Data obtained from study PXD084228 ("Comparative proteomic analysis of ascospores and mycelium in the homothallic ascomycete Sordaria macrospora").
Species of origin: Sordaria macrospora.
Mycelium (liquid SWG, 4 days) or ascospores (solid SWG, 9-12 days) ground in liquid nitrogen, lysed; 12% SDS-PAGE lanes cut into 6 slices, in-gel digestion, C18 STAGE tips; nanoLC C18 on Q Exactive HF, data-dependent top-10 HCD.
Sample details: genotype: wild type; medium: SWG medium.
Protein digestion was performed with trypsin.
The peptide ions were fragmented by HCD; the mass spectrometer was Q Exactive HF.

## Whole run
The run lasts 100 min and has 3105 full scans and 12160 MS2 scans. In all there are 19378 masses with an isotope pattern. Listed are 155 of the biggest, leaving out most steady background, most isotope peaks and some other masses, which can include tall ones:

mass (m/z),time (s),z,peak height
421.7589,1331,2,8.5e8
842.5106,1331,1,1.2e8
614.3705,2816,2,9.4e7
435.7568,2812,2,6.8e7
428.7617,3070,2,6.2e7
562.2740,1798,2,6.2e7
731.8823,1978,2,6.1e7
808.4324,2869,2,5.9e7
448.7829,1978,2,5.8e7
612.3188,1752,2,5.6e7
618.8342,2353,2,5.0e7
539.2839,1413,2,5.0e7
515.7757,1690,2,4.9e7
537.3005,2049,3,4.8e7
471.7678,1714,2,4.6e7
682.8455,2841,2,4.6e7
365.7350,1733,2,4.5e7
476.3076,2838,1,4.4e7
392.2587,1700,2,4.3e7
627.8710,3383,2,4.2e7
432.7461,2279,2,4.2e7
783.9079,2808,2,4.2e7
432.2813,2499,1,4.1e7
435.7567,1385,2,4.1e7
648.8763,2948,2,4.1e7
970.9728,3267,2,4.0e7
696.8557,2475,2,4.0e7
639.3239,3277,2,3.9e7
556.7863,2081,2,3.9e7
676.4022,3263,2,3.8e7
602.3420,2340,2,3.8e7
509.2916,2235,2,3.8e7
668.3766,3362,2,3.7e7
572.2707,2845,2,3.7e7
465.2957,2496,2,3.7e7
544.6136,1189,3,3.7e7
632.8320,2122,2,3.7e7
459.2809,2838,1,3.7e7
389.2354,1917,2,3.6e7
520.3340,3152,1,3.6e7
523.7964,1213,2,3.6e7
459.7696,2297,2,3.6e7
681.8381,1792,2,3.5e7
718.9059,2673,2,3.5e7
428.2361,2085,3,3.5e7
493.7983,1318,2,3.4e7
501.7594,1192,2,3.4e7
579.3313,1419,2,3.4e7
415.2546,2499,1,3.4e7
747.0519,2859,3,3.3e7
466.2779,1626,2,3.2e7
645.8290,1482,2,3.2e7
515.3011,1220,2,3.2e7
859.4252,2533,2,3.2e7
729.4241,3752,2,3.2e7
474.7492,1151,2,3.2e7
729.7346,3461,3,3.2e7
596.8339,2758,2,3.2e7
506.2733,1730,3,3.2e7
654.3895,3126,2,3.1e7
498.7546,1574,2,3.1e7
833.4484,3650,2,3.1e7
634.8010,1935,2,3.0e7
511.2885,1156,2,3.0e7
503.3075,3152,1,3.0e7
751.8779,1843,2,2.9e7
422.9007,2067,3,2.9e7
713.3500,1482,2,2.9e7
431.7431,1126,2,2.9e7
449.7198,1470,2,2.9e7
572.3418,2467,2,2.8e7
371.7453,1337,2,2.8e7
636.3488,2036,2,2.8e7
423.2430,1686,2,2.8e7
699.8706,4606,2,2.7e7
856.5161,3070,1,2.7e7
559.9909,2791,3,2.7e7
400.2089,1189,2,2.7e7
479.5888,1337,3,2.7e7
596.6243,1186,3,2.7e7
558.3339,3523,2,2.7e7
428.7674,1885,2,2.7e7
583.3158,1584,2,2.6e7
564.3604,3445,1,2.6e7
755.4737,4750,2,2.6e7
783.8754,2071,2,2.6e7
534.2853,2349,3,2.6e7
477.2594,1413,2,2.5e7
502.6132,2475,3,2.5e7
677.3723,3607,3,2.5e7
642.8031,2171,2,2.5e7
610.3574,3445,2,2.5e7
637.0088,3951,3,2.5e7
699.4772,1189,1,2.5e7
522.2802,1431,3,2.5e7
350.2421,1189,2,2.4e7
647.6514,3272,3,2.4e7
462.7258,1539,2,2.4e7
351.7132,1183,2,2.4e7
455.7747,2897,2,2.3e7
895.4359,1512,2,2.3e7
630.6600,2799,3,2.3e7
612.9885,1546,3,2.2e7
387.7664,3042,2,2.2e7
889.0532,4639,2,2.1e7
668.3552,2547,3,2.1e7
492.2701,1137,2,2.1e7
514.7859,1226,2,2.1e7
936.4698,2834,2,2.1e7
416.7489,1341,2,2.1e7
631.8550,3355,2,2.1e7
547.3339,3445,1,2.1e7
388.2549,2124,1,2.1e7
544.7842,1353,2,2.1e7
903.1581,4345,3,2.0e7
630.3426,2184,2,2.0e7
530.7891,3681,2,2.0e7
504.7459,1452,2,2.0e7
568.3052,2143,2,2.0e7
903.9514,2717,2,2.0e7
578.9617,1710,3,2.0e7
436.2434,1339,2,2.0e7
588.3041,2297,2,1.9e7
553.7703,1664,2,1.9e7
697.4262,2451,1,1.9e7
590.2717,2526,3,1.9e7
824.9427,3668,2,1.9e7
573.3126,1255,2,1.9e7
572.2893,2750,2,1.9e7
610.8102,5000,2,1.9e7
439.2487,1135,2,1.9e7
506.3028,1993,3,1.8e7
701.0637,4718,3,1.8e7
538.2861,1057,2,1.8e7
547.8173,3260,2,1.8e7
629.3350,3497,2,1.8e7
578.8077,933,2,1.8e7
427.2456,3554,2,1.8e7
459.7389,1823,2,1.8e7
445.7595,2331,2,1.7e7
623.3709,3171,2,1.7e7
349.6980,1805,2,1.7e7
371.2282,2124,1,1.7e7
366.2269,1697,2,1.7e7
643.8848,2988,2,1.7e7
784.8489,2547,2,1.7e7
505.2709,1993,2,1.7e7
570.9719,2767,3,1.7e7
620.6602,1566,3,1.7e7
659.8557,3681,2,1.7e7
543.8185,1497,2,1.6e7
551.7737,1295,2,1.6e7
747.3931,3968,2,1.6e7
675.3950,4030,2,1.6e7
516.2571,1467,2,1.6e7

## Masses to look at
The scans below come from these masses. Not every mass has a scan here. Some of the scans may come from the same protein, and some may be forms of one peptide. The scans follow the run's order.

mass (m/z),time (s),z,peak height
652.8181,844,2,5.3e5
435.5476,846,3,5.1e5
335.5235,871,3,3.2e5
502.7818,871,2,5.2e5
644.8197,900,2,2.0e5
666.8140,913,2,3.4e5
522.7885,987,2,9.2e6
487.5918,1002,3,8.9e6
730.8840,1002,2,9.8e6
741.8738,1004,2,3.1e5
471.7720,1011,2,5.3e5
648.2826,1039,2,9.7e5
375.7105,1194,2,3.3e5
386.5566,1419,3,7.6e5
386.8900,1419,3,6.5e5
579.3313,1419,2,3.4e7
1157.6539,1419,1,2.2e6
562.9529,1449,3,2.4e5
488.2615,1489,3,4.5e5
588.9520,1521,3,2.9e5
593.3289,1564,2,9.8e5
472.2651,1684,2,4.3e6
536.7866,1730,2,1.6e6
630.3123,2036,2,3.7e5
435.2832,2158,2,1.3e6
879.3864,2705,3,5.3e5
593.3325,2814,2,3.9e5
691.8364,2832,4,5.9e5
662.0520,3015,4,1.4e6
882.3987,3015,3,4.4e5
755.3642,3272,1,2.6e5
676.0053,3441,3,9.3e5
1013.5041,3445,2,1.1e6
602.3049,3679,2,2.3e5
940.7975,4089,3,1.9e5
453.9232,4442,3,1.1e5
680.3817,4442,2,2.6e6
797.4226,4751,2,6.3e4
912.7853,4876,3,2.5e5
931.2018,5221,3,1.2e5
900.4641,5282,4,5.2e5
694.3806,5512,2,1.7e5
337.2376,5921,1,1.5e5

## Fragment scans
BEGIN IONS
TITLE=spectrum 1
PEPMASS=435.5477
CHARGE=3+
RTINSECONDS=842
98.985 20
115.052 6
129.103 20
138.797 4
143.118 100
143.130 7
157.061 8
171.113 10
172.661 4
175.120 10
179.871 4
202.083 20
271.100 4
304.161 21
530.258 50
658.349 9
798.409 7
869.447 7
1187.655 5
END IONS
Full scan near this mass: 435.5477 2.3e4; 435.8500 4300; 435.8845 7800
Top hit: GISNAGM[Oxidation]KPEER
Confidence: 90%
From: pyridoxal 5'-phosphate synthase (glutamine hydrolyzing) (SMACR_04671, A0A8S8ZUG5)
Ion assignments:
* 143.118 = a2
* 530.258 = y4
* 304.161 = y2
* 202.083 = internal SN
* 171.113 = b2
* 175.120 = y1
* 658.349 = y5
* 798.409 = y7-CH4SO
* 869.447 = y8-CH4SO

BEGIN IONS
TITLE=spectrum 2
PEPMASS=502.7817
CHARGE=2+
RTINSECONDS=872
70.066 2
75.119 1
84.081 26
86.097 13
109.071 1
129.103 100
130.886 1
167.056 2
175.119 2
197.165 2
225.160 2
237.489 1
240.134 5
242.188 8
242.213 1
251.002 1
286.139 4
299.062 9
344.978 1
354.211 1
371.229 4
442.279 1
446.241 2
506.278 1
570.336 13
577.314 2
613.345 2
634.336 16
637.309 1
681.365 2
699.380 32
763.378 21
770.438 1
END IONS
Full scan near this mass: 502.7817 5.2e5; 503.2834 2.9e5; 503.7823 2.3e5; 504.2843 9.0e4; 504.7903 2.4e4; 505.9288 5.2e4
Top hit: IKEGAAM[Oxidation]IR
Confidence: 99%
From: pyridoxal 5'-phosphate synthase (glutamine hydrolyzing) (SMACR_04671, A0A8S8ZUG5)
Ion assignments:
* 699.380 = y7-CH4SO
* 84.081 = immonium K-NH3
* 763.378 = y7
* 634.336 = y6
* 570.336 = y6-CH4SO
* 86.097 = immonium L/I
* 242.188 = b2
* 371.229 = b3
* 175.119 = y1
* 225.160 = b2-NH3
* 577.314 = y5
* 446.241 = y8 2+
* 442.279 = y4-CH4SO
* 506.278 = y4

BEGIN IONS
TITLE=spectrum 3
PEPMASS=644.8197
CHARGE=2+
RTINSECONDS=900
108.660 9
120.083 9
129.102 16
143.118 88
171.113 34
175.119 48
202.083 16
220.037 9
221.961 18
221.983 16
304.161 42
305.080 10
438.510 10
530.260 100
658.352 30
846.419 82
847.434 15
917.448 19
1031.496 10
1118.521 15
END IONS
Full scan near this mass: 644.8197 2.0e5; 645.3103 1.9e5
Relative to scan 1, this peptide measures about 16.00 Da lighter. Shared peaks include that scan's b2, y1, y2, y4 and y5.
Top hit: GISNAGMKPEER
Confidence: 99%
From: pyridoxal 5'-phosphate synthase (glutamine hydrolyzing) (SMACR_04671, A0A8S8ZUG5)
Ion assignments:
* 530.260 = y4
* 143.118 = a2
* 846.419 = y7
* 175.119 = y1
* 304.161 = y2
* 171.113 = b2
* 658.352 = y5
* 917.448 = y8
* 202.083 = internal SN
* 1118.521 = y10
* 1031.496 = y9

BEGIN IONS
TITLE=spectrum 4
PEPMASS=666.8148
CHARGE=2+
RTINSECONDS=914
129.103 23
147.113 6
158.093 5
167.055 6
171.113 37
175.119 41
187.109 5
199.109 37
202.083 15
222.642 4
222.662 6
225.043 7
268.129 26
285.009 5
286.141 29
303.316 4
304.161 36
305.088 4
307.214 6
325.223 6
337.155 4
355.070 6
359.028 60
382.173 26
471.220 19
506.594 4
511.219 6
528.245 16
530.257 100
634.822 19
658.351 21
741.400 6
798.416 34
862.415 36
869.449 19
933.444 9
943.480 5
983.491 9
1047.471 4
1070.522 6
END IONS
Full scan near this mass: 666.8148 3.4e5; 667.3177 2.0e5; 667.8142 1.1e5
Compared with scan 1, the neutral mass is about 27.99 Da heavier. Shared peaks include scan 1's y1, y2, y4 and y5. Shifted by that mass: scan 1's b2 to 199.109.
Top hit: [Formyl]-GISNAGM[Oxidation]KPEER
Confidence: 90%
From: pyridoxal 5'-phosphate synthase (glutamine hydrolyzing) (SMACR_04671, A0A8S8ZUG5)
Ion assignments:
* 530.257 = y4
* 175.119 = y1
* 171.113 = a2
* 199.109 = b2
* 304.161 = y2
* 862.415 = y7
* 798.416 = y7-CH4SO
* 286.141 = b3
* 382.173 = b4-H2O
* 268.129 = b3-H2O
* 658.351 = y5
* 471.220 = b5
* 869.449 = y8-CH4SO
* 528.245 = b6
* 202.083 = internal SN
* 933.444 = y8
* 983.491 = y9-CH4SO
* 511.219 = b6-NH3
* 1070.522 = y10-CH4SO
* 158.093 = y1-NH3

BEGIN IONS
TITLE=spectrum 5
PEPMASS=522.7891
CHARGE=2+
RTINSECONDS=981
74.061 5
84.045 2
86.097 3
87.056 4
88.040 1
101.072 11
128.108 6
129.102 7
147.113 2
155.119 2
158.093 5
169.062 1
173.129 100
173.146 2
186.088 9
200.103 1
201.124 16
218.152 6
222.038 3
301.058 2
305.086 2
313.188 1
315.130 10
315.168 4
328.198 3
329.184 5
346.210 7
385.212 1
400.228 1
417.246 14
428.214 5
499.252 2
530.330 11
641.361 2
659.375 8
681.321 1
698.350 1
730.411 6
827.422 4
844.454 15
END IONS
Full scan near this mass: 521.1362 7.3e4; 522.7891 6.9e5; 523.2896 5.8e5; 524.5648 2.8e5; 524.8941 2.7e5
Top hit: TVNAEIAQAK
Confidence: 99%
From: pyridoxal 5'-phosphate synthase (glutamine hydrolyzing) (SMACR_04671, A0A8S8ZUG5)
Ion assignments:
* 173.129 = a2
* 201.124 = b2
* 844.454 = y8
* 417.246 = y4
* 530.330 = y5
* 101.072 = immonium Q
* 315.130 = internal NAE
* 186.088 = internal NA
* 659.375 = y6
* 346.210 = y3
* 129.102 = y1-H2O
* 730.411 = y7
* 218.152 = y2
* 329.184 = y3-NH3
* 74.061 = a1
* 428.214 = internal NAEI
* 158.093 = internal NA-CO
* 87.056 = immonium N
* 315.168 = b3
* 827.422 = b8
* 328.198 = y3-H2O
* 86.097 = immonium L/I
* 147.113 = y1
* 641.361 = y6-H2O
* 84.045 = immonium E-H2O
* 200.103 = internal AQ
* 385.212 = internal AEIA
* 313.188 = internal IAQ

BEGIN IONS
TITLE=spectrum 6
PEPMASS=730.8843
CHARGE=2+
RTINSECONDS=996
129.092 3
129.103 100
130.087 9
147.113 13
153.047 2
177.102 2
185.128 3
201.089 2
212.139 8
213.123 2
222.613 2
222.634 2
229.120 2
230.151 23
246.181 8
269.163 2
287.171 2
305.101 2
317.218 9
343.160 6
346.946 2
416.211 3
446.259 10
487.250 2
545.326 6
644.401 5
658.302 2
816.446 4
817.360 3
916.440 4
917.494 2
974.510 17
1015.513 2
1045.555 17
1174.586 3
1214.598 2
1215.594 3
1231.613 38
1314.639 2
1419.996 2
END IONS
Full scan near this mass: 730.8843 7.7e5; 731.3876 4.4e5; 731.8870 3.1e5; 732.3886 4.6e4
Top hit: TKGEAGTGDVVEAVK
Confidence: 99%
From: pyridoxal 5'-phosphate synthase (glutamine hydrolyzing) (SMACR_04671, A0A8S8ZUG5)
Ion assignments:
* 129.103 = y1-H2O
* 1231.613 = y13
* 230.151 = b2
* 974.510 = y10
* 1045.555 = y11
* 147.113 = y1
* 446.259 = y4
* 130.087 = y1-NH3
* 317.218 = y3
* 212.139 = b2-H2O
* 246.181 = y2
* 545.326 = y5
* 343.160 = b8-NH3 2+
* 644.401 = y6
* 916.440 = b10
* 816.446 = y8
* 1215.594 = b13
* 416.211 = b4
* 1174.586 = y12
* 817.360 = b9
* 287.171 = b3
* 269.163 = b3-H2O
* 229.120 = internal VE
* 917.494 = y9
* 213.123 = b2-NH3
* 487.250 = b5
* 1214.598 = y13-NH3
* 1015.513 = b11
* 1314.639 = b14

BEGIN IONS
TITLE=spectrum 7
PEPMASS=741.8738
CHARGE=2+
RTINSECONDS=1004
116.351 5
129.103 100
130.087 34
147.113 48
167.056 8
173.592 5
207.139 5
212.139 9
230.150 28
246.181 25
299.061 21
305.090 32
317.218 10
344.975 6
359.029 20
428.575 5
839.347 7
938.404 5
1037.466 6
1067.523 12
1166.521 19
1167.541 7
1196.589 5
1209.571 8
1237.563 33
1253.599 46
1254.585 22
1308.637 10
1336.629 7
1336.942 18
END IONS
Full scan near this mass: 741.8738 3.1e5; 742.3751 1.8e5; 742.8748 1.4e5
Compared with scan 6, the neutral mass is about 21.98 Da heavier. Shared peaks include scan 6's b2, y1, y2 and y3. Moved by the same mass: scan 6's b9 to 839.347, b10 to 938.404, b13 to 1237.563, b14 to 1336.629, y11 to 1067.523.
Top hit: TKGEAGTGDVVEAVK + a sodium ion in place of a proton (+21.982 Da) (site open)
Confidence: 90%
From: pyridoxal 5'-phosphate synthase (glutamine hydrolyzing) (SMACR_04671, A0A8S8ZUG5)
Ion assignments:
* 129.103 = y1-H2O
* 147.113 = y1
* 1253.599 = y13
* 130.087 = y1-NH3
* 1237.563 = b13
* 230.150 = b2
* 246.181 = y2
* 1166.521 = b12
* 1067.523 = y11
* 1308.637 = a14
* 317.218 = y3
* 212.139 = b2-H2O
* 1209.571 = a13
* 839.347 = b9
* 1336.629 = b14
* 938.404 = b10
* 1196.589 = y12

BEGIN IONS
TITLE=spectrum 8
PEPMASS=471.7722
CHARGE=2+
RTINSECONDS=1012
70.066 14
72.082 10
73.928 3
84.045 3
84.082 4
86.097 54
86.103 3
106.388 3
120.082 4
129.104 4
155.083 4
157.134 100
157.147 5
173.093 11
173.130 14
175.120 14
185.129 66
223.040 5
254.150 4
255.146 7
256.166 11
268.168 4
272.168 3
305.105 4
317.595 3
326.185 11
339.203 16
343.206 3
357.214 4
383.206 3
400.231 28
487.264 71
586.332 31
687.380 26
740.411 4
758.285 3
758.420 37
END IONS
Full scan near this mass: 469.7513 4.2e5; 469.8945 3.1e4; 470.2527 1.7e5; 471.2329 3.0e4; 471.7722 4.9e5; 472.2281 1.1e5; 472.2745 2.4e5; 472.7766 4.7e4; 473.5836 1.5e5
Top hit: ALATVSGPAR
Confidence: 99%
From: Nicotinate-nucleotide pyrophosphorylase [carboxylating] (SMACR_12623, A0A8S8ZML3)
Ion assignments:
* 157.134 = a2
* 487.264 = y5
* 185.129 = b2
* 86.097 = immonium L/I
* 758.420 = y8
* 586.332 = y6
* 400.231 = y4
* 687.380 = y7
* 339.203 = b4-H2O
* 175.120 = y1
* 70.066 = immonium P
* 173.093 = internal AT
* 256.166 = b3
* 326.185 = y3-NH3
* 72.082 = immonium V
* 155.083 = internal GP
* 740.411 = y8-H2O
* 357.214 = b4
* 343.206 = y3
* 383.206 = y4-NH3

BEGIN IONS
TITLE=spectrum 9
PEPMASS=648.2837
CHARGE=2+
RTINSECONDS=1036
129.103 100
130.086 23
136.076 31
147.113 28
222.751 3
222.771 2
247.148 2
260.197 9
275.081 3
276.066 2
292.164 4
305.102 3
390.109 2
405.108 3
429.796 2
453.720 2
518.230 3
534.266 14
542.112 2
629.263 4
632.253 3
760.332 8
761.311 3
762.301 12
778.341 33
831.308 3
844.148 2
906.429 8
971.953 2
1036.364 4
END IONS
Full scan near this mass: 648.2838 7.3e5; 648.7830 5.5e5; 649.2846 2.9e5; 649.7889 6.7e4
Top hit: [Gln->pyro-Glu]-QDYKEDC[Carbamidomethyl]NLK
Confidence: 99%
From: Proteasome subunit alpha type (SMACR_06967, A0A8S8ZLQ7)
Ion assignments:
* 129.103 = y1-H2O
* 778.341 = y6
* 136.076 = immonium Y
* 147.113 = y1
* 130.086 = y1-NH3
* 534.266 = y4
* 762.301 = b6
* 260.197 = y2
* 906.429 = y7
* 760.332 = y6-H2O
* 292.164 = internal YK
* 629.263 = b5-H2O
* 1036.364 = b8
* 275.081 = internal C[Carbamidomethyl]N
* 518.230 = b4
* 405.108 = internal EDC[Carbamidomethyl]
* 761.311 = y6-NH3
* 276.066 = internal DC[Carbamidomethyl]
* 453.720 = y7 2+
* 390.109 = internal DC[Carbamidomethyl]N

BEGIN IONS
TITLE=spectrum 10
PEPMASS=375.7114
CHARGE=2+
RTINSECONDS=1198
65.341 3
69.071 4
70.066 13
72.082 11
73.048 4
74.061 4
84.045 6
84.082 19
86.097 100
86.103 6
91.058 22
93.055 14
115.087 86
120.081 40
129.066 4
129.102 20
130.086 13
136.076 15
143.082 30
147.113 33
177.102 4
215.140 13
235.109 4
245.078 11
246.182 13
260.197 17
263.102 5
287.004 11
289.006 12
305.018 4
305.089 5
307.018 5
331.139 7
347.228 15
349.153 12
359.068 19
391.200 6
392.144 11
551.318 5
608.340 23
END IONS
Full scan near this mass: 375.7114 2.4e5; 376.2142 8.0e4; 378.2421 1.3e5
Top hit: AAGGFSLK
Confidence: 98%
From: Nicotinate-nucleotide pyrophosphorylase [carboxylating] (SMACR_12623, A0A8S8ZML3)
Ion assignments:
* 86.097 = immonium L/I
* 115.087 = a2
* 120.081 = immonium F
* 147.113 = y1
* 143.082 = b2
* 608.340 = y6
* 129.102 = y1-H2O
* 84.082 = immonium K-NH3
* 260.197 = y2
* 347.228 = y3
* 130.086 = y1-NH3
* 349.153 = internal GGFS
* 551.318 = y5
* 235.109 = internal FS
* 129.066 = internal AG

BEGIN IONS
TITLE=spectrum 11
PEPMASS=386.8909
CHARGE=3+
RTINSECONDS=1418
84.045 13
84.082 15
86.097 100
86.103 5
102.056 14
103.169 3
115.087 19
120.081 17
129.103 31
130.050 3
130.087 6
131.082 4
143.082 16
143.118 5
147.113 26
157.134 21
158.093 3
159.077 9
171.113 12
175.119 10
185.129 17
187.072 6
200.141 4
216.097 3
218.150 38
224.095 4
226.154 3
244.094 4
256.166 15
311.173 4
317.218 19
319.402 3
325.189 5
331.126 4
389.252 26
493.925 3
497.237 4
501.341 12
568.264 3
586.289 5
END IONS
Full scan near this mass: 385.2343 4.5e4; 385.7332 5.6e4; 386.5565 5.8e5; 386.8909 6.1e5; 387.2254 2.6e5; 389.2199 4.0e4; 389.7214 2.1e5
Top hit: AALASGGELAVAK picked at isotope +1
Confidence: 99%
From: pyridoxal 5'-phosphate synthase (glutamine hydrolyzing) (SMACR_04671, A0A8S8ZUG5)
Ion assignments:
* 86.097 = immonium L/I
* 218.150 = y2
* 129.103 = y1-H2O
* 147.113 = y1
* 157.134 = internal AL-CO
* 115.087 = a2
* 317.218 = y3
* 185.129 = internal AL
* 143.082 = b2
* 84.082 = immonium K-NH3
* 256.166 = b3
* 102.056 = immonium E
* 84.045 = immonium E-H2O
* 501.341 = y5
* 171.113 = internal AV
* 159.077 = internal AS
* 130.087 = y1-NH3
* 187.072 = internal GE
* 143.118 = internal AV-CO
* 331.126 = internal SGGE
* 244.094 = internal GGE
* 131.082 = internal AS-CO
* 200.141 = y2-H2O
* 216.097 = internal ASG

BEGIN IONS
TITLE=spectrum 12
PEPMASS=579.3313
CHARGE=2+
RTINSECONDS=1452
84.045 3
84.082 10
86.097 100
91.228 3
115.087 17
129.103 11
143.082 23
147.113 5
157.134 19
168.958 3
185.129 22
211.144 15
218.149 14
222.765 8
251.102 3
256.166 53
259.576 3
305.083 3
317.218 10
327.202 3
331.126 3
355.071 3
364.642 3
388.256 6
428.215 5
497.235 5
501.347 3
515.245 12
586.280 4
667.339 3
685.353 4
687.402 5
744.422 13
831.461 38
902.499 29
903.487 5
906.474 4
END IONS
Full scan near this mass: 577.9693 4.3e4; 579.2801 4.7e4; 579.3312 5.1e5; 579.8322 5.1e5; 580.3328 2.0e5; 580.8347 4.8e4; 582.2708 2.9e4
Top hit: AALASGGELAVAK
Confidence: 99%
From: pyridoxal 5'-phosphate synthase (glutamine hydrolyzing) (SMACR_04671, A0A8S8ZUG5)
Ion assignments:
* 86.097 = immonium L/I
* 256.166 = b3
* 831.461 = y9
* 902.499 = y10
* 143.082 = b2
* 185.129 = internal AL
* 157.134 = internal AL-CO
* 115.087 = a2
* 218.149 = y2
* 744.422 = y8
* 129.103 = y1-H2O
* 84.082 = immonium K-NH3
* 317.218 = y3
* 388.256 = y4
* 147.113 = y1
* 687.402 = y7
* 327.202 = b4
* 84.045 = immonium E-H2O
* 501.347 = y5
* 331.126 = internal SGGE

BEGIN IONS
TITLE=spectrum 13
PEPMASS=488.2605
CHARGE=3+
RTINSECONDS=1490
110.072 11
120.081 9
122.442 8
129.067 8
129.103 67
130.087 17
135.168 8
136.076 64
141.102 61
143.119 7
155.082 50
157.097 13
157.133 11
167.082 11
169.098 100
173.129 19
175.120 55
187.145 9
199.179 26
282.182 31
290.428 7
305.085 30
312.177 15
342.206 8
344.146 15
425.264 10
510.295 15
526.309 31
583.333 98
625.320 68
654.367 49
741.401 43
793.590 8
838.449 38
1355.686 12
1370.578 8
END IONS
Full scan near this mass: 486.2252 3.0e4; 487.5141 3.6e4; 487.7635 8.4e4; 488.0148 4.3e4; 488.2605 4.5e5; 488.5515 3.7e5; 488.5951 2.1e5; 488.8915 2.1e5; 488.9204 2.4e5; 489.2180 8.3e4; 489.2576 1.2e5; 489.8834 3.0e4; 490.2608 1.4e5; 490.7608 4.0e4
Top hit: PAILDDPSAGTIHR
Confidence: 99%
From: N-acetyltransferase domain-containing protein (SMACR_06064, A0A8S8ZG32)
Ion assignments:
* 169.098 = b2
* 583.333 = y5
* 625.320 = b6
* 141.102 = a2
* 175.120 = y1
* 654.367 = y6
* 741.401 = y7
* 838.449 = y8
* 282.182 = b3
* 526.309 = y4
* 510.295 = b5
* 312.177 = y2
* 344.146 = internal LDD
* 110.072 = immonium H
* 425.264 = y3
* 129.067 = internal AG

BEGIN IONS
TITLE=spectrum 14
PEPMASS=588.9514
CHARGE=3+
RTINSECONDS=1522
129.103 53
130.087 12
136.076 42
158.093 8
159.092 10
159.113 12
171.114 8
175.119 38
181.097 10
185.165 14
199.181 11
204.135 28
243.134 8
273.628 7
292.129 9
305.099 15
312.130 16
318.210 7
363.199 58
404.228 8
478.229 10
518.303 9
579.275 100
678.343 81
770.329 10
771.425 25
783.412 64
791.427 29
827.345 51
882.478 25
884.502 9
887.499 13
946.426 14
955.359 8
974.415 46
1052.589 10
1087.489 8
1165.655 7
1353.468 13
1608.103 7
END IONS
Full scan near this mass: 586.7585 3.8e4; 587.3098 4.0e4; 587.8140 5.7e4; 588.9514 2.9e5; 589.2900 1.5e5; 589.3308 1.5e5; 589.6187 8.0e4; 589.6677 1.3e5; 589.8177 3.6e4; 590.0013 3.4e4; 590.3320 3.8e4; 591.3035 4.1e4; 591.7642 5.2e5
Top hit: SSHIC[Carbamidomethyl]NAGFIVTDTSR
Confidence: 99%
From: N-acetyltransferase domain-containing protein (SMACR_06064, A0A8S8ZG32)
Ion assignments:
* 579.275 = y5
* 678.343 = y6
* 363.199 = y3
* 827.345 = b8
* 974.415 = b9
* 175.119 = y1
* 791.427 = y7
* 312.130 = b3
* 946.426 = a9
* 770.329 = b7
* 478.229 = y4
* 158.093 = y1-NH3
* 1087.489 = b10
Further peaks fit a co-eluting peptide: KTEIEIGIVGGPRPDGK, charge 3, m/z 589.33; its peaks: y2 204.135, b7 771.425, y8 783.412, y9 882.478, y11 1052.589

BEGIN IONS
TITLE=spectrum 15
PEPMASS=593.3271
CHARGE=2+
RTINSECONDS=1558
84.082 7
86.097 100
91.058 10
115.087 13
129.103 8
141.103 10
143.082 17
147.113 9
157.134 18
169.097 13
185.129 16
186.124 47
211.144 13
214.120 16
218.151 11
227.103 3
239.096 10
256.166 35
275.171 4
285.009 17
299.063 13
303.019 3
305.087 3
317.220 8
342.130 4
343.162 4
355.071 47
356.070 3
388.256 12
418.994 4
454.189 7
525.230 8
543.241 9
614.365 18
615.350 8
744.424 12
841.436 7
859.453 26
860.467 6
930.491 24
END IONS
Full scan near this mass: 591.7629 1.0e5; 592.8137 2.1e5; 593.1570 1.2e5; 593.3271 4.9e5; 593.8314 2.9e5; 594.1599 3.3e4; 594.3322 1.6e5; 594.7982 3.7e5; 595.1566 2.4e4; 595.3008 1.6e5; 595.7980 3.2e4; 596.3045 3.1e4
Compared with scan 12, the neutral mass is about 27.99 Da heavier. The peaks in common include scan 12's b2, b3, y1, y2, y3, y4 and y8. Moved by the same mass: scan 12's y9 to 859.453, y10 to 930.491.
Top hit: AALAS[Formyl]GGELAVAK
Confidence: 90%
From: pyridoxal 5'-phosphate synthase (glutamine hydrolyzing) (SMACR_04671, A0A8S8ZUG5)
Ion assignments:
* 86.097 = immonium L/I
* 256.166 = b3
* 859.453 = y9
* 930.491 = y10
* 157.134 = internal AL-CO
* 143.082 = b2
* 185.129 = internal AL
* 115.087 = a2
* 388.256 = y4
* 744.424 = y8
* 218.151 = y2
* 147.113 = y1
* 317.220 = y3
* 129.103 = y1-H2O
* 841.436 = y9-H2O
* 84.082 = immonium K-NH3

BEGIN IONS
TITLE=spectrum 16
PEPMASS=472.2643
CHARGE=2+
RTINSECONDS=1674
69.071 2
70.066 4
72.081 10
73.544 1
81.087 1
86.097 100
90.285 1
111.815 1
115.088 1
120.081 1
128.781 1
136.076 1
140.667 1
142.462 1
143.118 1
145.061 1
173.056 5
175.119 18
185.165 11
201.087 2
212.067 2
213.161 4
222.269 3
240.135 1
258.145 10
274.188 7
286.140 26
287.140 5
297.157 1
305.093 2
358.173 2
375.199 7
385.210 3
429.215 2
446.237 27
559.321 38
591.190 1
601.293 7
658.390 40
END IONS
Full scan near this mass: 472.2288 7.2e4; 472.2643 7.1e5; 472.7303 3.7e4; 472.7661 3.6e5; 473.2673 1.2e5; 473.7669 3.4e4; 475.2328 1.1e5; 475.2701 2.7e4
Top hit: DGIVLAAER
Confidence: 99%
From: Proteasome subunit alpha type (SMACR_06967, A0A8S8ZLQ7)
Ion assignments:
* 86.097 = immonium L/I
* 658.390 = y6
* 559.321 = y5
* 446.237 = y4
* 286.140 = b3
* 175.119 = y1
* 185.165 = internal IV-CO
* 258.145 = a3
* 72.081 = immonium V
* 375.199 = y3
* 173.056 = b2
* 213.161 = internal IV
* 385.210 = b4
* 358.173 = y3-NH3
* 429.215 = y4-NH3
* 201.087 = internal AE
* 145.061 = a2

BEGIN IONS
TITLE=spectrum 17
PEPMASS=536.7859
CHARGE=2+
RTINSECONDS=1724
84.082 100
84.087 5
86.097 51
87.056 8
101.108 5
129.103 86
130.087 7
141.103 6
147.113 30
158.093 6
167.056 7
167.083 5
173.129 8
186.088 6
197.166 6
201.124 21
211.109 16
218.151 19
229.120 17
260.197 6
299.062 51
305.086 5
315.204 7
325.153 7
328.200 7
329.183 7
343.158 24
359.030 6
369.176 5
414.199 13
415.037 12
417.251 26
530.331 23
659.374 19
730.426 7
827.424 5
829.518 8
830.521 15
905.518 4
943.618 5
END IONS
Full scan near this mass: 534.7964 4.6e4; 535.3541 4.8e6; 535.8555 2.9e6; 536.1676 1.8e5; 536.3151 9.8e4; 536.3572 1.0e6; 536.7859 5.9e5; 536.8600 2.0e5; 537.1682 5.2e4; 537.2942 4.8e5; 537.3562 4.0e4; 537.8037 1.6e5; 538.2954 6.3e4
Against scan 5, this peptide measures about 27.99 Da heavier. Recurring here: scan 5's y1, y2, y4, y5 and y6. Moved by the same mass: that scan's b2 to 229.120, b3 to 343.158.
Top hit: [Formyl]-TVNAEIAQAK
Confidence: 90%
From: pyridoxal 5'-phosphate synthase (glutamine hydrolyzing) (SMACR_04671, A0A8S8ZUG5)
Ion assignments:
* 84.082 = immonium K-NH3
* 129.103 = y1-H2O
* 86.097 = immonium L/I
* 147.113 = y1
* 417.251 = y4
* 343.158 = b3
* 530.331 = y5
* 201.124 = a2
* 659.374 = y6
* 218.151 = y2
* 229.120 = b2
* 211.109 = b2-H2O
* 414.199 = b4
* 87.056 = immonium N
* 325.153 = b3-H2O
* 130.087 = y1-NH3
* 328.200 = y3-H2O
* 329.183 = y3-NH3
* 186.088 = internal NA
* 158.093 = internal NA-CO
* 827.424 = y8-NH3
* 101.108 = immonium K

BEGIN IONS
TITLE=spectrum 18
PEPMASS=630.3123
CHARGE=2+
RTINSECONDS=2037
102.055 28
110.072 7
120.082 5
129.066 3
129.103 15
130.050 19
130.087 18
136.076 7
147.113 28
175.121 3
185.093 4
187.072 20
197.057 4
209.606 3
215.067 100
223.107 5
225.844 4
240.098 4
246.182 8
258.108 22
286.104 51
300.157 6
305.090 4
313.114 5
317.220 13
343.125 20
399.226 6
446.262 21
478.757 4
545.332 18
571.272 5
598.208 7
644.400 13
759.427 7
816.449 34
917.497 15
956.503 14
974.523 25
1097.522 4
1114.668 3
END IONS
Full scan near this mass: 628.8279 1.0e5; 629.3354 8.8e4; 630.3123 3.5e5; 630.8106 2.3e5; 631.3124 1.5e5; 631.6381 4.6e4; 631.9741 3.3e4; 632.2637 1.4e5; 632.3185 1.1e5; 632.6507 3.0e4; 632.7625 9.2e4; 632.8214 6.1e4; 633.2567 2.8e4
Compared with scan 6, this peptide measures about 201.14 Da lighter. The peaks in common include scan 6's y2, y3, y4, y5, y6, y8, y9 and y10. Moved by the same mass: scan 6's b4 to 215.067 (b2 here), b5 to 286.104 (b3 here).
Top hit: [Formyl]-GEAGTGDVVEAVK
Confidence: 90%
From: pyridoxal 5'-phosphate synthase (glutamine hydrolyzing) (SMACR_04671, A0A8S8ZUG5)
Ion assignments:
* 215.067 = b2
* 286.104 = b3
* 816.449 = y8
* 147.113 = y1
* 102.055 = immonium E
* 974.523 = y10
* 258.108 = a3
* 446.262 = y4
* 343.125 = b4
* 187.072 = a2
* 130.087 = y1-NH3
* 545.332 = y5
* 129.103 = y1-H2O
* 917.497 = y9
* 956.503 = y10-H2O
* 317.220 = y3
* 644.400 = y6
* 246.182 = y2
* 598.208 = b7-H2O
* 759.427 = y7
* 300.157 = internal VEA
* 399.226 = internal VVEA
* 197.057 = b2-H2O
* 478.757 = y10-H2O 2+
* 129.066 = internal AG

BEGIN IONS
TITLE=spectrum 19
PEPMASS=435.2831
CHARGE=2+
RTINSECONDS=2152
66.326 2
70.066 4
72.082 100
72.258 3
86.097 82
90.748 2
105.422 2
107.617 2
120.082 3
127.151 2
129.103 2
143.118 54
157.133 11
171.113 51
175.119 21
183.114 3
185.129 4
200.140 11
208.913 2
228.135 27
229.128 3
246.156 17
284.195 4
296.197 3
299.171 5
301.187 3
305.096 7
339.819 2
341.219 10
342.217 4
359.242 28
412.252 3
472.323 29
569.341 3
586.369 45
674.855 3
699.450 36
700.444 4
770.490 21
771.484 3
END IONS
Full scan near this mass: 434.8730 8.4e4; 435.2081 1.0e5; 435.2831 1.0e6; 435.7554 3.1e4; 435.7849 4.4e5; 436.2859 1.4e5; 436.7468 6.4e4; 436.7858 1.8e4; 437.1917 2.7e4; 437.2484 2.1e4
Top hit: VALNILAR
Confidence: 99%
From: Nicotinate-nucleotide pyrophosphorylase [carboxylating] (SMACR_12623, A0A8S8ZML3)
Ion assignments:
* 72.082 = immonium V
* 86.097 = immonium L/I
* 143.118 = a2
* 171.113 = b2
* 586.369 = y5
* 699.450 = y6
* 472.323 = y4
* 359.242 = y3
* 228.135 = internal LN
* 175.119 = y1
* 770.490 = y7
* 246.156 = y2
* 200.140 = internal LN-CO
* 157.133 = internal AL-CO
* 341.219 = internal LNI
* 299.171 = internal ALN
* 342.217 = y3-NH3
* 185.129 = internal AL
* 284.195 = b3
* 569.341 = y5-NH3
* 229.128 = y2-NH3

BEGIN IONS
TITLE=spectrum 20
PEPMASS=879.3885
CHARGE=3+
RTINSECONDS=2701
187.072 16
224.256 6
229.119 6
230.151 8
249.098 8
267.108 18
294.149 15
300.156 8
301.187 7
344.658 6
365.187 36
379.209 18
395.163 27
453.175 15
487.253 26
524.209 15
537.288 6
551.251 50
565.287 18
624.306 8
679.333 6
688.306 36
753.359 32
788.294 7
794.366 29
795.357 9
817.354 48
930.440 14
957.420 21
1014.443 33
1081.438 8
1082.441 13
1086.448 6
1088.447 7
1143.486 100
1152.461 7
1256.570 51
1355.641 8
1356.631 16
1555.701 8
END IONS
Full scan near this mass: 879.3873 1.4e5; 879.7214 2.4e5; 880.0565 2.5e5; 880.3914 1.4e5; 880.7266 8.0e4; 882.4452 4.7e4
Top hit: AVAHWNDYGELVEAC[Trioxidation]IEHGEAM[Oxidation]K
Confidence: 90%
From: pyridoxal 5'-phosphate synthase (glutamine hydrolyzing) (SMACR_04671, A0A8S8ZUG5)
Ion assignments:
* 1143.486 = b10
* 1256.570 = b11
* 551.251 = y5
* 817.354 = y7
* 688.306 = y6
* 365.187 = y3
* 1014.443 = b9
* 753.359 = y7-CH4SO
* 794.366 = b7
* 487.253 = y5-CH4SO
* 957.420 = b8
* 379.209 = b4
* 565.287 = b5
* 267.108 = internal EH
* 187.072 = internal GE
* 453.175 = internal EHGE
* 294.149 = y2
* 930.440 = y8
* 624.306 = y6-CH4SO
* 1355.641 = b12
* 300.156 = internal GEL
* 1081.438 = y9
* 230.151 = y2-CH4SO
* 249.098 = internal EH-H2O
* 1555.701 = b14
* 1152.461 = y10
* 301.187 = y3-CH4SO
* 679.333 = b6
* 229.119 = internal VE
* 344.658 = y6 2+

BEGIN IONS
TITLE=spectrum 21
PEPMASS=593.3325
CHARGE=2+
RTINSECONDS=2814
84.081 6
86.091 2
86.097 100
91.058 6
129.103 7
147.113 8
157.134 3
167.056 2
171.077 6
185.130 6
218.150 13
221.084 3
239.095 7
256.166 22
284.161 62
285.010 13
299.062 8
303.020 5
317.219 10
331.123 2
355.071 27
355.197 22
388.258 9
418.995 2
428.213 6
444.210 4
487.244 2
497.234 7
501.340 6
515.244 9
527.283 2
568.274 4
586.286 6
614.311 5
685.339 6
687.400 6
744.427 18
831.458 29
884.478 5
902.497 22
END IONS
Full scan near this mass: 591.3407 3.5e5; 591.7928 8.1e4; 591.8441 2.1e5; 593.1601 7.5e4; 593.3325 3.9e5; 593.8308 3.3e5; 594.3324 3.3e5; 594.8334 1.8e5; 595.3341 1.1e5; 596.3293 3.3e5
The same precursor as scan 15, but 21 min later. A modification may sit on another residue here, which would move the fragments between the two sites. Shared peaks include that scan's y1, y2, y3, y4 and y8.
Top hit: [Formyl]-AALASGGELAVAK
Confidence: 90%
From: pyridoxal 5'-phosphate synthase (glutamine hydrolyzing) (SMACR_04671, A0A8S8ZUG5)
Ion assignments:
* 86.097 = immonium L/I
* 284.161 = b3
* 831.458 = y9
* 902.497 = y10
* 256.166 = a3
* 355.197 = b4
* 744.427 = y8
* 218.150 = y2
* 317.219 = y3
* 388.258 = y4
* 147.113 = y1
* 129.103 = y1-H2O
* 185.130 = internal AL
* 501.340 = y5
* 171.077 = b2
* 84.081 = immonium K-NH3
* 687.400 = y7
* 884.478 = y10-H2O
* 157.134 = internal AL-CO
* 331.123 = internal SGGE

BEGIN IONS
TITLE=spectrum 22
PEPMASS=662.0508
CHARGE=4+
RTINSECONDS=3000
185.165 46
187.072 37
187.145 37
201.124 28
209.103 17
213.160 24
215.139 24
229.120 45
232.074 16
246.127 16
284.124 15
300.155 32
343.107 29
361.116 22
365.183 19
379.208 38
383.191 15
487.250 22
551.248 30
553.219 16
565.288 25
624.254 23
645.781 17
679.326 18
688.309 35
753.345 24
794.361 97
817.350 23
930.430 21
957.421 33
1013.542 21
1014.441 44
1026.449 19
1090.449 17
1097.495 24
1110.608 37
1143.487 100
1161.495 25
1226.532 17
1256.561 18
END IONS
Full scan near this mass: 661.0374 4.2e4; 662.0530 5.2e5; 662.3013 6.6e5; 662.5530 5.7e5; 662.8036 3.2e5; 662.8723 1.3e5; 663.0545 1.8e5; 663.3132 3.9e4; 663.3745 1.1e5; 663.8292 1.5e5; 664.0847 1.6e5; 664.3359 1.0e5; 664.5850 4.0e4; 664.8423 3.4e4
Relative to scan 20, this peptide measures about 9.03 Da heavier. The peaks in common include scan 20's b9, b10, b11, y3, y5, y6, y7 and y8. Moved by the same mass: scan 20's y9 to 1090.449, y10 to 1161.495.
Top hit: AVAHWNDYGELVEAC[Carbamidomethyl]IEHGEAM[Oxidation]K
Confidence: 99%
From: pyridoxal 5'-phosphate synthase (glutamine hydrolyzing) (SMACR_04671, A0A8S8ZUG5)
Ion assignments:
* 1143.487 = b10
* 794.361 = b7
* 185.165 = internal LV-CO
* 229.120 = internal VE
* 1014.441 = b9
* 379.208 = b4
* 187.072 = internal GE
* 688.309 = y6
* 957.421 = b8
* 300.155 = internal GEL
* 551.248 = y5
* 343.107 = internal EAC[Carbamidomethyl]-H2O
* 201.124 = internal VE-CO
* 565.288 = b5
* 1161.495 = y10
* 213.160 = internal LV
* 817.350 = y7
* 361.116 = internal EAC[Carbamidomethyl]
* 487.250 = y5-CH4SO
* 930.430 = y8
* 365.183 = y3
* 1256.561 = b11
* 679.326 = b6
* 1090.449 = y9
* 209.103 = internal AH
* 645.781 = y11 2+
* 232.074 = internal AC[Carbamidomethyl]

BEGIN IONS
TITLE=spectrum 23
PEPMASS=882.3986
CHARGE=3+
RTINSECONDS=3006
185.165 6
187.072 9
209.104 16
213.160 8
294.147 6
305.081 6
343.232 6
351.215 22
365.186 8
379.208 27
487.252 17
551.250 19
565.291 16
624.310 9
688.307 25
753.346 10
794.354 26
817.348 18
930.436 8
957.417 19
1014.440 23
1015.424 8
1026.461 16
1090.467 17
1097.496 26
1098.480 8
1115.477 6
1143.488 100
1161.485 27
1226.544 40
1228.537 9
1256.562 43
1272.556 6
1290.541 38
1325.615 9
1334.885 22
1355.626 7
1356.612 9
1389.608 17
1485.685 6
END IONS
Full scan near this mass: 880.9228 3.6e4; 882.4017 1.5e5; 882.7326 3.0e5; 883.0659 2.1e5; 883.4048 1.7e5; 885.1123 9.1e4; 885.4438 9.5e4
The same neutral mass as scan 22, at another charge and at about the same time. The peaks in common include that scan's b11, y3, y5, y6, y7, y8, y9 and y10.
Top hit: AVAHWNDYGELVEAC[Carbamidomethyl]IEHGEAM[Oxidation]K
Confidence: 99%
From: pyridoxal 5'-phosphate synthase (glutamine hydrolyzing) (SMACR_04671, A0A8S8ZUG5)
Ion assignments:
* 1143.488 = b10
* 1256.562 = b11
* 1226.544 = y11-CH4SO
* 1290.541 = y11
* 379.208 = b4
* 1161.485 = y10
* 1097.496 = y10-CH4SO
* 794.354 = b7
* 688.307 = y6
* 1014.440 = b9
* 351.215 = a4
* 551.250 = y5
* 957.417 = b8
* 817.348 = y7
* 1389.608 = y12
* 487.252 = y5-CH4SO
* 1090.467 = y9
* 209.104 = internal AH
* 1026.461 = y9-CH4SO
* 565.291 = b5
* 753.346 = y7-CH4SO
* 187.072 = internal GE
* 624.310 = y6-CH4SO
* 1325.615 = y12-CH4SO
* 365.186 = y3
* 930.436 = y8
* 213.160 = internal LV
* 1355.626 = b12
* 294.147 = y2
* 185.165 = internal LV-CO
* 1485.685 = y13-NH3

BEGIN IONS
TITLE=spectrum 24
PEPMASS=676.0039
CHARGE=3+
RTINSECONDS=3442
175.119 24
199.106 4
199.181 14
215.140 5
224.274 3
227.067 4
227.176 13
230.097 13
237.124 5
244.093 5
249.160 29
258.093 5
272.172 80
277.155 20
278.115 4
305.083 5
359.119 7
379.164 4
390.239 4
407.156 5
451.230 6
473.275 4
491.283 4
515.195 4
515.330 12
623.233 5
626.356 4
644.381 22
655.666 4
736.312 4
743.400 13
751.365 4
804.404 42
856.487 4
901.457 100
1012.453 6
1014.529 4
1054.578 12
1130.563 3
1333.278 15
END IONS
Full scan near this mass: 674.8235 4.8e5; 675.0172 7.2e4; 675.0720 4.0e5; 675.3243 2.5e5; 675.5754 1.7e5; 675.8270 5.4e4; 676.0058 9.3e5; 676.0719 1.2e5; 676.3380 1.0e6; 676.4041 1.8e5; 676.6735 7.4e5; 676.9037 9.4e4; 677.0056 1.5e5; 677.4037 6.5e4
Top hit: YLLTYNEDIPC[Carbamidomethyl]EQLVR
Confidence: 99%
From: Proteasome subunit alpha type (SMACR_06967, A0A8S8ZLQ7)
Ion assignments:
* 901.457 = y7
* 804.404 = y6
* 249.160 = a2
* 175.119 = y1
* 277.155 = b2
* 199.181 = internal LL-CO
* 227.176 = internal LL
* 230.097 = internal PC[Carbamidomethyl]-CO
* 515.330 = y4
* 359.119 = internal NED
* 451.230 = y7 2+
* 1012.453 = b8
* 258.093 = internal PC[Carbamidomethyl]
* 407.156 = internal YNE
* 215.140 = internal LT
* 244.093 = internal NE
* 473.275 = b4-H2O
* 379.164 = internal TYN
* 515.195 = internal PC[Carbamidomethyl]EQ
* 390.239 = b3
* 278.115 = internal YN
* 491.283 = b4
* 626.356 = y5-H2O
* 751.365 = b6-NH3

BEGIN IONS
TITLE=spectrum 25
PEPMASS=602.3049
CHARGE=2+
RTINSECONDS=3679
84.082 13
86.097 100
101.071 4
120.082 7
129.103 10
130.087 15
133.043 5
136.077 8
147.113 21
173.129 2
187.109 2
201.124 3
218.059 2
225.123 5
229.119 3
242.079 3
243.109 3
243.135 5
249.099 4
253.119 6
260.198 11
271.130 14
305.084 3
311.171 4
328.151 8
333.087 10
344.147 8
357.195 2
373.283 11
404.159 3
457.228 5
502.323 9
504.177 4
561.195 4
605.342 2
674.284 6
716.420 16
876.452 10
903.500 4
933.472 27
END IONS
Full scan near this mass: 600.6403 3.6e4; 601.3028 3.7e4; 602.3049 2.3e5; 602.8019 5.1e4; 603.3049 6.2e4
Top hit: [Formyl]-EIGC[Carbamidomethyl]DVELLK
Confidence: 75%
Not ruled out: anything else - 25%
From: pyridoxal 5'-phosphate synthase (glutamine hydrolyzing) (SMACR_04671, A0A8S8ZUG5), if the peptide is right
Ion assignments:
* 86.097 = immonium L/I
* 933.472 = y8
* 147.113 = y1
* 716.420 = y6
* 130.087 = y1-NH3
* 271.130 = b2
* 84.082 = immonium K-NH3
* 373.283 = y3
* 260.198 = y2
* 333.087 = internal GC[Carbamidomethyl]D
* 876.452 = y7
* 129.103 = y1-H2O
* 502.323 = y4
* 328.151 = b3
* 344.147 = internal DVE
* 253.119 = b2-H2O
* 243.135 = a2
* 133.043 = immonium C(cam)
* 457.228 = internal DVEL
* 504.177 = internal C[Carbamidomethyl]DVE
* 201.124 = internal VE-CO
* 229.119 = internal VE
* 218.059 = internal GC[Carbamidomethyl]

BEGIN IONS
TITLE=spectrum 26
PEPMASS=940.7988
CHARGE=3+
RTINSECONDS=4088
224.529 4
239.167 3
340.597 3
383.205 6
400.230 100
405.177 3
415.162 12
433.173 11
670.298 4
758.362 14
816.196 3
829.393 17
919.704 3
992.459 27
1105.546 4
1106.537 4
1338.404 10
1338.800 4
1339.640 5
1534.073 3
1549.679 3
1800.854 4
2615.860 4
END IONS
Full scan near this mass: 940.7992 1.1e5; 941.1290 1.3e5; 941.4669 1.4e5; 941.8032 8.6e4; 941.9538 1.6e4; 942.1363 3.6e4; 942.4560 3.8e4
Top hit: [Gln->pyro-Glu]-QGYTQHGGLRPFGVSFIYAGWDPQR
Confidence: 90%
From: Proteasome subunit alpha type (SMACR_06967, A0A8S8ZLQ7)
Ion assignments:
* 400.230 = y3
* 992.459 = y8
* 829.393 = y7
* 758.362 = y6
* 415.162 = b4-H2O
* 433.173 = b4
* 383.205 = y3-NH3
* 1339.640 = y11
* 1105.546 = y9
* 405.177 = a4

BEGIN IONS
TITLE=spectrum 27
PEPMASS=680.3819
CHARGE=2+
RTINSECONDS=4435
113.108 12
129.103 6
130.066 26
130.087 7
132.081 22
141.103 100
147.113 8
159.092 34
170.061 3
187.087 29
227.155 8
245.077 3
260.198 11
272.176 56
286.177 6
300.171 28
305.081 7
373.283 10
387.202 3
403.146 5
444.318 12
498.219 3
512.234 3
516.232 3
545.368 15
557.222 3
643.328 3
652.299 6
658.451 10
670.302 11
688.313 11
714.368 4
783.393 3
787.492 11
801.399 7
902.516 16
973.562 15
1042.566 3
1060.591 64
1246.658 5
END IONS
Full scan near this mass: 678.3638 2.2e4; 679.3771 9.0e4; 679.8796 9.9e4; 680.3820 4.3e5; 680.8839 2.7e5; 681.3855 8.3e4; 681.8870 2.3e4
Top hit: LWSADEITALLK
Confidence: 99%
From: Proteasome subunit alpha type (SMACR_06967, A0A8S8ZLQ7)
Ion assignments:
* 1060.591 = y10
* 272.176 = a2
* 159.092 = immonium W
* 300.171 = b2
* 902.516 = y8
* 545.368 = y5
* 973.562 = y9
* 444.318 = y4
* 787.492 = y7
* 260.198 = y2
* 658.451 = y6
* 373.283 = y3
* 147.113 = y1
* 130.087 = y1-NH3
* 129.103 = y1-H2O
* 286.177 = internal ITA
* 1246.658 = y11
* 403.146 = internal SADE
* 387.202 = b3
* 245.077 = internal DE
* 1042.566 = y10-H2O

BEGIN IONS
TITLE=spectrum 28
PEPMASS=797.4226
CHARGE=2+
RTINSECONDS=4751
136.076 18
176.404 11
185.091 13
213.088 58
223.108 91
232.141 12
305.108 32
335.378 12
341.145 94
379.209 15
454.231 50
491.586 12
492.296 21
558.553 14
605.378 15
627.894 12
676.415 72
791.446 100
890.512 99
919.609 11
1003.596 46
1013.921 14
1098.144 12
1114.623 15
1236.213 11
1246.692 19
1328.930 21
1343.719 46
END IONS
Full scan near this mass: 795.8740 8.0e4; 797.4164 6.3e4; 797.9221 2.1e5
Top hit: SYPDQLVDAIIFGR
Confidence: 99%
From: N-acetyltransferase domain-containing protein (SMACR_06064, A0A8S8ZG32)
Ion assignments:
* 791.446 = y7
* 890.512 = y8
* 341.145 = internal PDQ
* 223.108 = a2
* 676.415 = y6
* 213.088 = internal PD
* 454.231 = internal PDQL
* 1343.719 = y12
* 1003.596 = y9
* 492.296 = y4
* 1246.692 = y11
* 136.076 = immonium Y
* 605.378 = y5
* 379.209 = y3
* 1114.623 = y10-NH3
* 185.091 = internal PD-CO
* 232.141 = y2

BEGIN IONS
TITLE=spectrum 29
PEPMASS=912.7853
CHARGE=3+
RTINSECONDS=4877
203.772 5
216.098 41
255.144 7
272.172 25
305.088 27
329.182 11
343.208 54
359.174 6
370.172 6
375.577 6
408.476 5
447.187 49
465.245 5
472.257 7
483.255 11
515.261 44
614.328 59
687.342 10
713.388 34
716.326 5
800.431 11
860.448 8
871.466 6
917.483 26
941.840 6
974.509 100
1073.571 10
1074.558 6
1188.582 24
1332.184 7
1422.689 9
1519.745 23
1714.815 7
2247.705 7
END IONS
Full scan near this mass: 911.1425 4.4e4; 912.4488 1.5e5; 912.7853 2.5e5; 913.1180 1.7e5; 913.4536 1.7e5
Top hit: SQITAWLAEDTPSFDVGGFVVGDAPR picked at isotope +1
Confidence: 99%
From: Nicotinate-nucleotide pyrophosphorylase [carboxylating] (SMACR_12623, A0A8S8ZML3)
Ion assignments:
* 974.509 = y10
* 614.328 = y6
* 343.208 = y3
* 447.187 = internal PSFD
* 515.261 = y5
* 216.098 = b2
* 713.388 = y7
* 917.483 = y9
* 272.172 = y2
* 1188.582 = y12
* 1519.745 = y15
* 800.431 = b7
* 483.255 = b5-H2O
* 329.182 = b3
* 1073.571 = y11
* 687.342 = b6
* 1422.689 = y14
* 860.448 = y8
* 255.144 = y2-NH3
* 472.257 = internal ITAW
* 871.466 = b8
* 359.174 = internal TAW

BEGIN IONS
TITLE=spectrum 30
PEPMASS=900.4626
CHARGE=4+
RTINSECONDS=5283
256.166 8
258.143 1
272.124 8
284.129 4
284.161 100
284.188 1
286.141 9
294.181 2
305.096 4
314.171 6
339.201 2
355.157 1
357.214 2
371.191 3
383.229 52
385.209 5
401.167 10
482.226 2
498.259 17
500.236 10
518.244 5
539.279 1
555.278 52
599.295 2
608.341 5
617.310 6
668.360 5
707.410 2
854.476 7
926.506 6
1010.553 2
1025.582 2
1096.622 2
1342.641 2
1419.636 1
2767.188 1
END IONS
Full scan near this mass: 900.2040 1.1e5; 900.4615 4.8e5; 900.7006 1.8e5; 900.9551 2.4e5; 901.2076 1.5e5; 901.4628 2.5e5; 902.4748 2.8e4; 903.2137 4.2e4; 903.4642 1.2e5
Top hit: LPVVNFAAGGVATPADAALM[Oxidation]MELGC[Carbamidomethyl]DGVFVGSGIFK picked at isotope +1
Confidence: 45%
Not ruled out: LPVVNFAAGGVATPADAALMM[Oxidation]ELGC[Carbamidomethyl]DGVFVGSGIFK picked at isotope +1 - 45%
The peaks do not settle the modification site.
From: pyridoxal 5'-phosphate synthase (glutamine hydrolyzing) (SMACR_04671, A0A8S8ZUG5)
Ion assignments, assuming the first:
* 854.476 = y8
* 926.506 = b10
* 608.341 = y6
* 1025.582 = b11
* 1342.641 = y13
* 1010.553 = y10
* 707.410 = y7
* 294.181 = y2
* 1096.622 = b12

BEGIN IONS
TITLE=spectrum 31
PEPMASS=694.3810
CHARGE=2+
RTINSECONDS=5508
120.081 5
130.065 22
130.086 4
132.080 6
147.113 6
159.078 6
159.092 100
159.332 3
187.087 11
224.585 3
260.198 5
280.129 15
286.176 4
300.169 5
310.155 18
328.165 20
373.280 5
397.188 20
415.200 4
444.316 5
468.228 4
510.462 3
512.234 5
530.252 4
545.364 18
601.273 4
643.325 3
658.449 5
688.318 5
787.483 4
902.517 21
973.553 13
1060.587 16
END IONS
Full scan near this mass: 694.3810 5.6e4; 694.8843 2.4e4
Against scan 27, the neutral mass is about 28.00 Da heavier. Shared peaks include scan 27's y3, y4, y5, y6, y7, y8, y9 and y10. Moved by the same mass: that scan's b2 to 328.165, b3 to 415.200.
Top hit: [Formyl]-LWSADEITALLK
Confidence: 85%
Not ruled out: anything else - 15%
From: Proteasome subunit alpha type (SMACR_06967, A0A8S8ZLQ7)
Ion assignments:
* 159.092 = immonium W
* 902.517 = y8
* 328.165 = b2
* 397.188 = b3-H2O
* 310.155 = b2-H2O
* 545.364 = y5
* 1060.587 = y10
* 973.553 = y9
* 147.113 = y1
* 260.198 = y2
* 300.169 = a2
* 444.316 = y4
* 373.280 = y3
* 658.449 = y6
* 415.200 = b3
* 286.176 = internal ITA
* 468.228 = b4-H2O
* 787.483 = y7
* 130.086 = y1-NH3

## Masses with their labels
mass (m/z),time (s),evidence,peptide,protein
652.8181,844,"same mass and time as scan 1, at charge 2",GISNAGM[Oxidation]KPEER,pyridoxal 5'-phosphate synthase (glutamine hydrolyzing) (A0A8S8ZUG5)
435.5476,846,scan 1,GISNAGM[Oxidation]KPEER,pyridoxal 5'-phosphate synthase (glutamine hydrolyzing) (A0A8S8ZUG5)
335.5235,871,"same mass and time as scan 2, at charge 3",IKEGAAM[Oxidation]IR,pyridoxal 5'-phosphate synthase (glutamine hydrolyzing) (A0A8S8ZUG5)
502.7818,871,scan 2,IKEGAAM[Oxidation]IR,pyridoxal 5'-phosphate synthase (glutamine hydrolyzing) (A0A8S8ZUG5)
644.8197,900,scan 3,GISNAGMKPEER,pyridoxal 5'-phosphate synthase (glutamine hydrolyzing) (A0A8S8ZUG5)
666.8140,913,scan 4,[Formyl]-GISNAGM[Oxidation]KPEER,pyridoxal 5'-phosphate synthase (glutamine hydrolyzing) (A0A8S8ZUG5)
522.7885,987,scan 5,TVNAEIAQAK,pyridoxal 5'-phosphate synthase (glutamine hydrolyzing) (A0A8S8ZUG5)
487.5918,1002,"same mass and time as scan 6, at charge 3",TKGEAGTGDVVEAVK,pyridoxal 5'-phosphate synthase (glutamine hydrolyzing) (A0A8S8ZUG5)
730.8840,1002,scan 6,TKGEAGTGDVVEAVK,pyridoxal 5'-phosphate synthase (glutamine hydrolyzing) (A0A8S8ZUG5)
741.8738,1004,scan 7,TKGEAGTGDVVEAVK with a sodium ion in place of a proton (+21.982 Da) (unlocalised),pyridoxal 5'-phosphate synthase (glutamine hydrolyzing) (A0A8S8ZUG5)
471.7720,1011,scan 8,ALATVSGPAR,Nicotinate-nucleotide pyrophosphorylase [carboxylating] (A0A8S8ZML3)
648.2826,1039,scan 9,[Gln->pyro-Glu]-QDYKEDC[Carbamidomethyl]NLK,Proteasome subunit alpha type (A0A8S8ZLQ7)
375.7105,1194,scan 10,AAGGFSLK,Nicotinate-nucleotide pyrophosphorylase [carboxylating] (A0A8S8ZML3)
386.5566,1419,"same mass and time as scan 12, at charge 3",AALASGGELAVAK,pyridoxal 5'-phosphate synthase (glutamine hydrolyzing) (A0A8S8ZUG5)
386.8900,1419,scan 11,AALASGGELAVAK picked at isotope +1,pyridoxal 5'-phosphate synthase (glutamine hydrolyzing) (A0A8S8ZUG5)
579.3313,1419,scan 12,AALASGGELAVAK,pyridoxal 5'-phosphate synthase (glutamine hydrolyzing) (A0A8S8ZUG5)
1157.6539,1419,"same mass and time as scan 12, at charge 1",AALASGGELAVAK,pyridoxal 5'-phosphate synthase (glutamine hydrolyzing) (A0A8S8ZUG5)
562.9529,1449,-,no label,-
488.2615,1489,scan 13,PAILDDPSAGTIHR,N-acetyltransferase domain-containing protein (A0A8S8ZG32)
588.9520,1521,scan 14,SSHIC[Carbamidomethyl]NAGFIVTDTSR,N-acetyltransferase domain-containing protein (A0A8S8ZG32)
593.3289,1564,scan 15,AALAS[Formyl]GGELAVAK,pyridoxal 5'-phosphate synthase (glutamine hydrolyzing) (A0A8S8ZUG5)
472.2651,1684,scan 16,DGIVLAAER,Proteasome subunit alpha type (A0A8S8ZLQ7)
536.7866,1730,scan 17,[Formyl]-TVNAEIAQAK,pyridoxal 5'-phosphate synthase (glutamine hydrolyzing) (A0A8S8ZUG5)
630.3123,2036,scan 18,[Formyl]-GEAGTGDVVEAVK,pyridoxal 5'-phosphate synthase (glutamine hydrolyzing) (A0A8S8ZUG5)
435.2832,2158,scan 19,VALNILAR,Nicotinate-nucleotide pyrophosphorylase [carboxylating] (A0A8S8ZML3)
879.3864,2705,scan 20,AVAHWNDYGELVEAC[Trioxidation]IEHGEAM[Oxidation]K,pyridoxal 5'-phosphate synthase (glutamine hydrolyzing) (A0A8S8ZUG5)
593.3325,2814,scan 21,[Formyl]-AALASGGELAVAK,pyridoxal 5'-phosphate synthase (glutamine hydrolyzing) (A0A8S8ZUG5)
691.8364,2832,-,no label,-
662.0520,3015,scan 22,AVAHWNDYGELVEAC[Carbamidomethyl]IEHGEAM[Oxidation]K,pyridoxal 5'-phosphate synthase (glutamine hydrolyzing) (A0A8S8ZUG5)
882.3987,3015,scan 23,AVAHWNDYGELVEAC[Carbamidomethyl]IEHGEAM[Oxidation]K,pyridoxal 5'-phosphate synthase (glutamine hydrolyzing) (A0A8S8ZUG5)
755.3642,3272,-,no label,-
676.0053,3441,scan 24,YLLTYNEDIPC[Carbamidomethyl]EQLVR,Proteasome subunit alpha type (A0A8S8ZLQ7)
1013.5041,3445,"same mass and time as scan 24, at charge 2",YLLTYNEDIPC[Carbamidomethyl]EQLVR,Proteasome subunit alpha type (A0A8S8ZLQ7)
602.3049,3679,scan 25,[Formyl]-EIGC[Carbamidomethyl]DVELLK (uncertain),"pyridoxal 5'-phosphate synthase (glutamine hydrolyzing) (A0A8S8ZUG5), if the peptide is right"
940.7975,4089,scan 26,[Gln->pyro-Glu]-QGYTQHGGLRPFGVSFIYAGWDPQR,Proteasome subunit alpha type (A0A8S8ZLQ7)
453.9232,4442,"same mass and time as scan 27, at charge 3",LWSADEITALLK,Proteasome subunit alpha type (A0A8S8ZLQ7)
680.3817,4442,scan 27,LWSADEITALLK,Proteasome subunit alpha type (A0A8S8ZLQ7)
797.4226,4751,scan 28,SYPDQLVDAIIFGR,N-acetyltransferase domain-containing protein (A0A8S8ZG32)
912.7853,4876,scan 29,SQITAWLAEDTPSFDVGGFVVGDAPR picked at isotope +1,Nicotinate-nucleotide pyrophosphorylase [carboxylating] (A0A8S8ZML3)
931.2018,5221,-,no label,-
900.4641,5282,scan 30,LPVVNFAAGGVATPADAALM[Oxidation]MELGC[Carbamidomethyl]DGVFVGSGIFK picked at isotope +1 (site uncertain),pyridoxal 5'-phosphate synthase (glutamine hydrolyzing) (A0A8S8ZUG5)
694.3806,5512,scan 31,[Formyl]-LWSADEITALLK,Proteasome subunit alpha type (A0A8S8ZLQ7)
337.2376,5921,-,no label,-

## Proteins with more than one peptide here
- Scans 1, 2, 3, 4, 5, 6, 7, 11, 12, 15, 17, 18, 20, 21, 22, 23 and 30: 8 peptides of pyridoxal 5'-phosphate synthase (glutamine hydrolyzing) (SMACR_04671, A0A8S8ZUG5). These scans cover residues 142-165, 169-191, 212-247 and 265-299 of its 305 residues. Scan 25 may belong here too.
- Scans 8, 10, 19 and 29: 4 peptides of Nicotinate-nucleotide pyrophosphorylase [carboxylating] (SMACR_12623, A0A8S8ZML3). These scans cover residues 21-46, 73-82, 90-97 and 177-184 of its 287 residues.
- Scans 9, 16, 24, 26, 27 and 31: 5 peptides of Proteasome subunit alpha type (SMACR_06967, A0A8S8ZLQ7). These scans cover residues 41-49, 97-112, 119-143, 177-186 and 227-238 of its 251 residues.
- Scans 13, 14 and 28: 3 peptides of N-acetyltransferase domain-containing protein (SMACR_06064, A0A8S8ZG32). These scans cover residues 2-15, 139-154 and 213-226 of its 239 residues.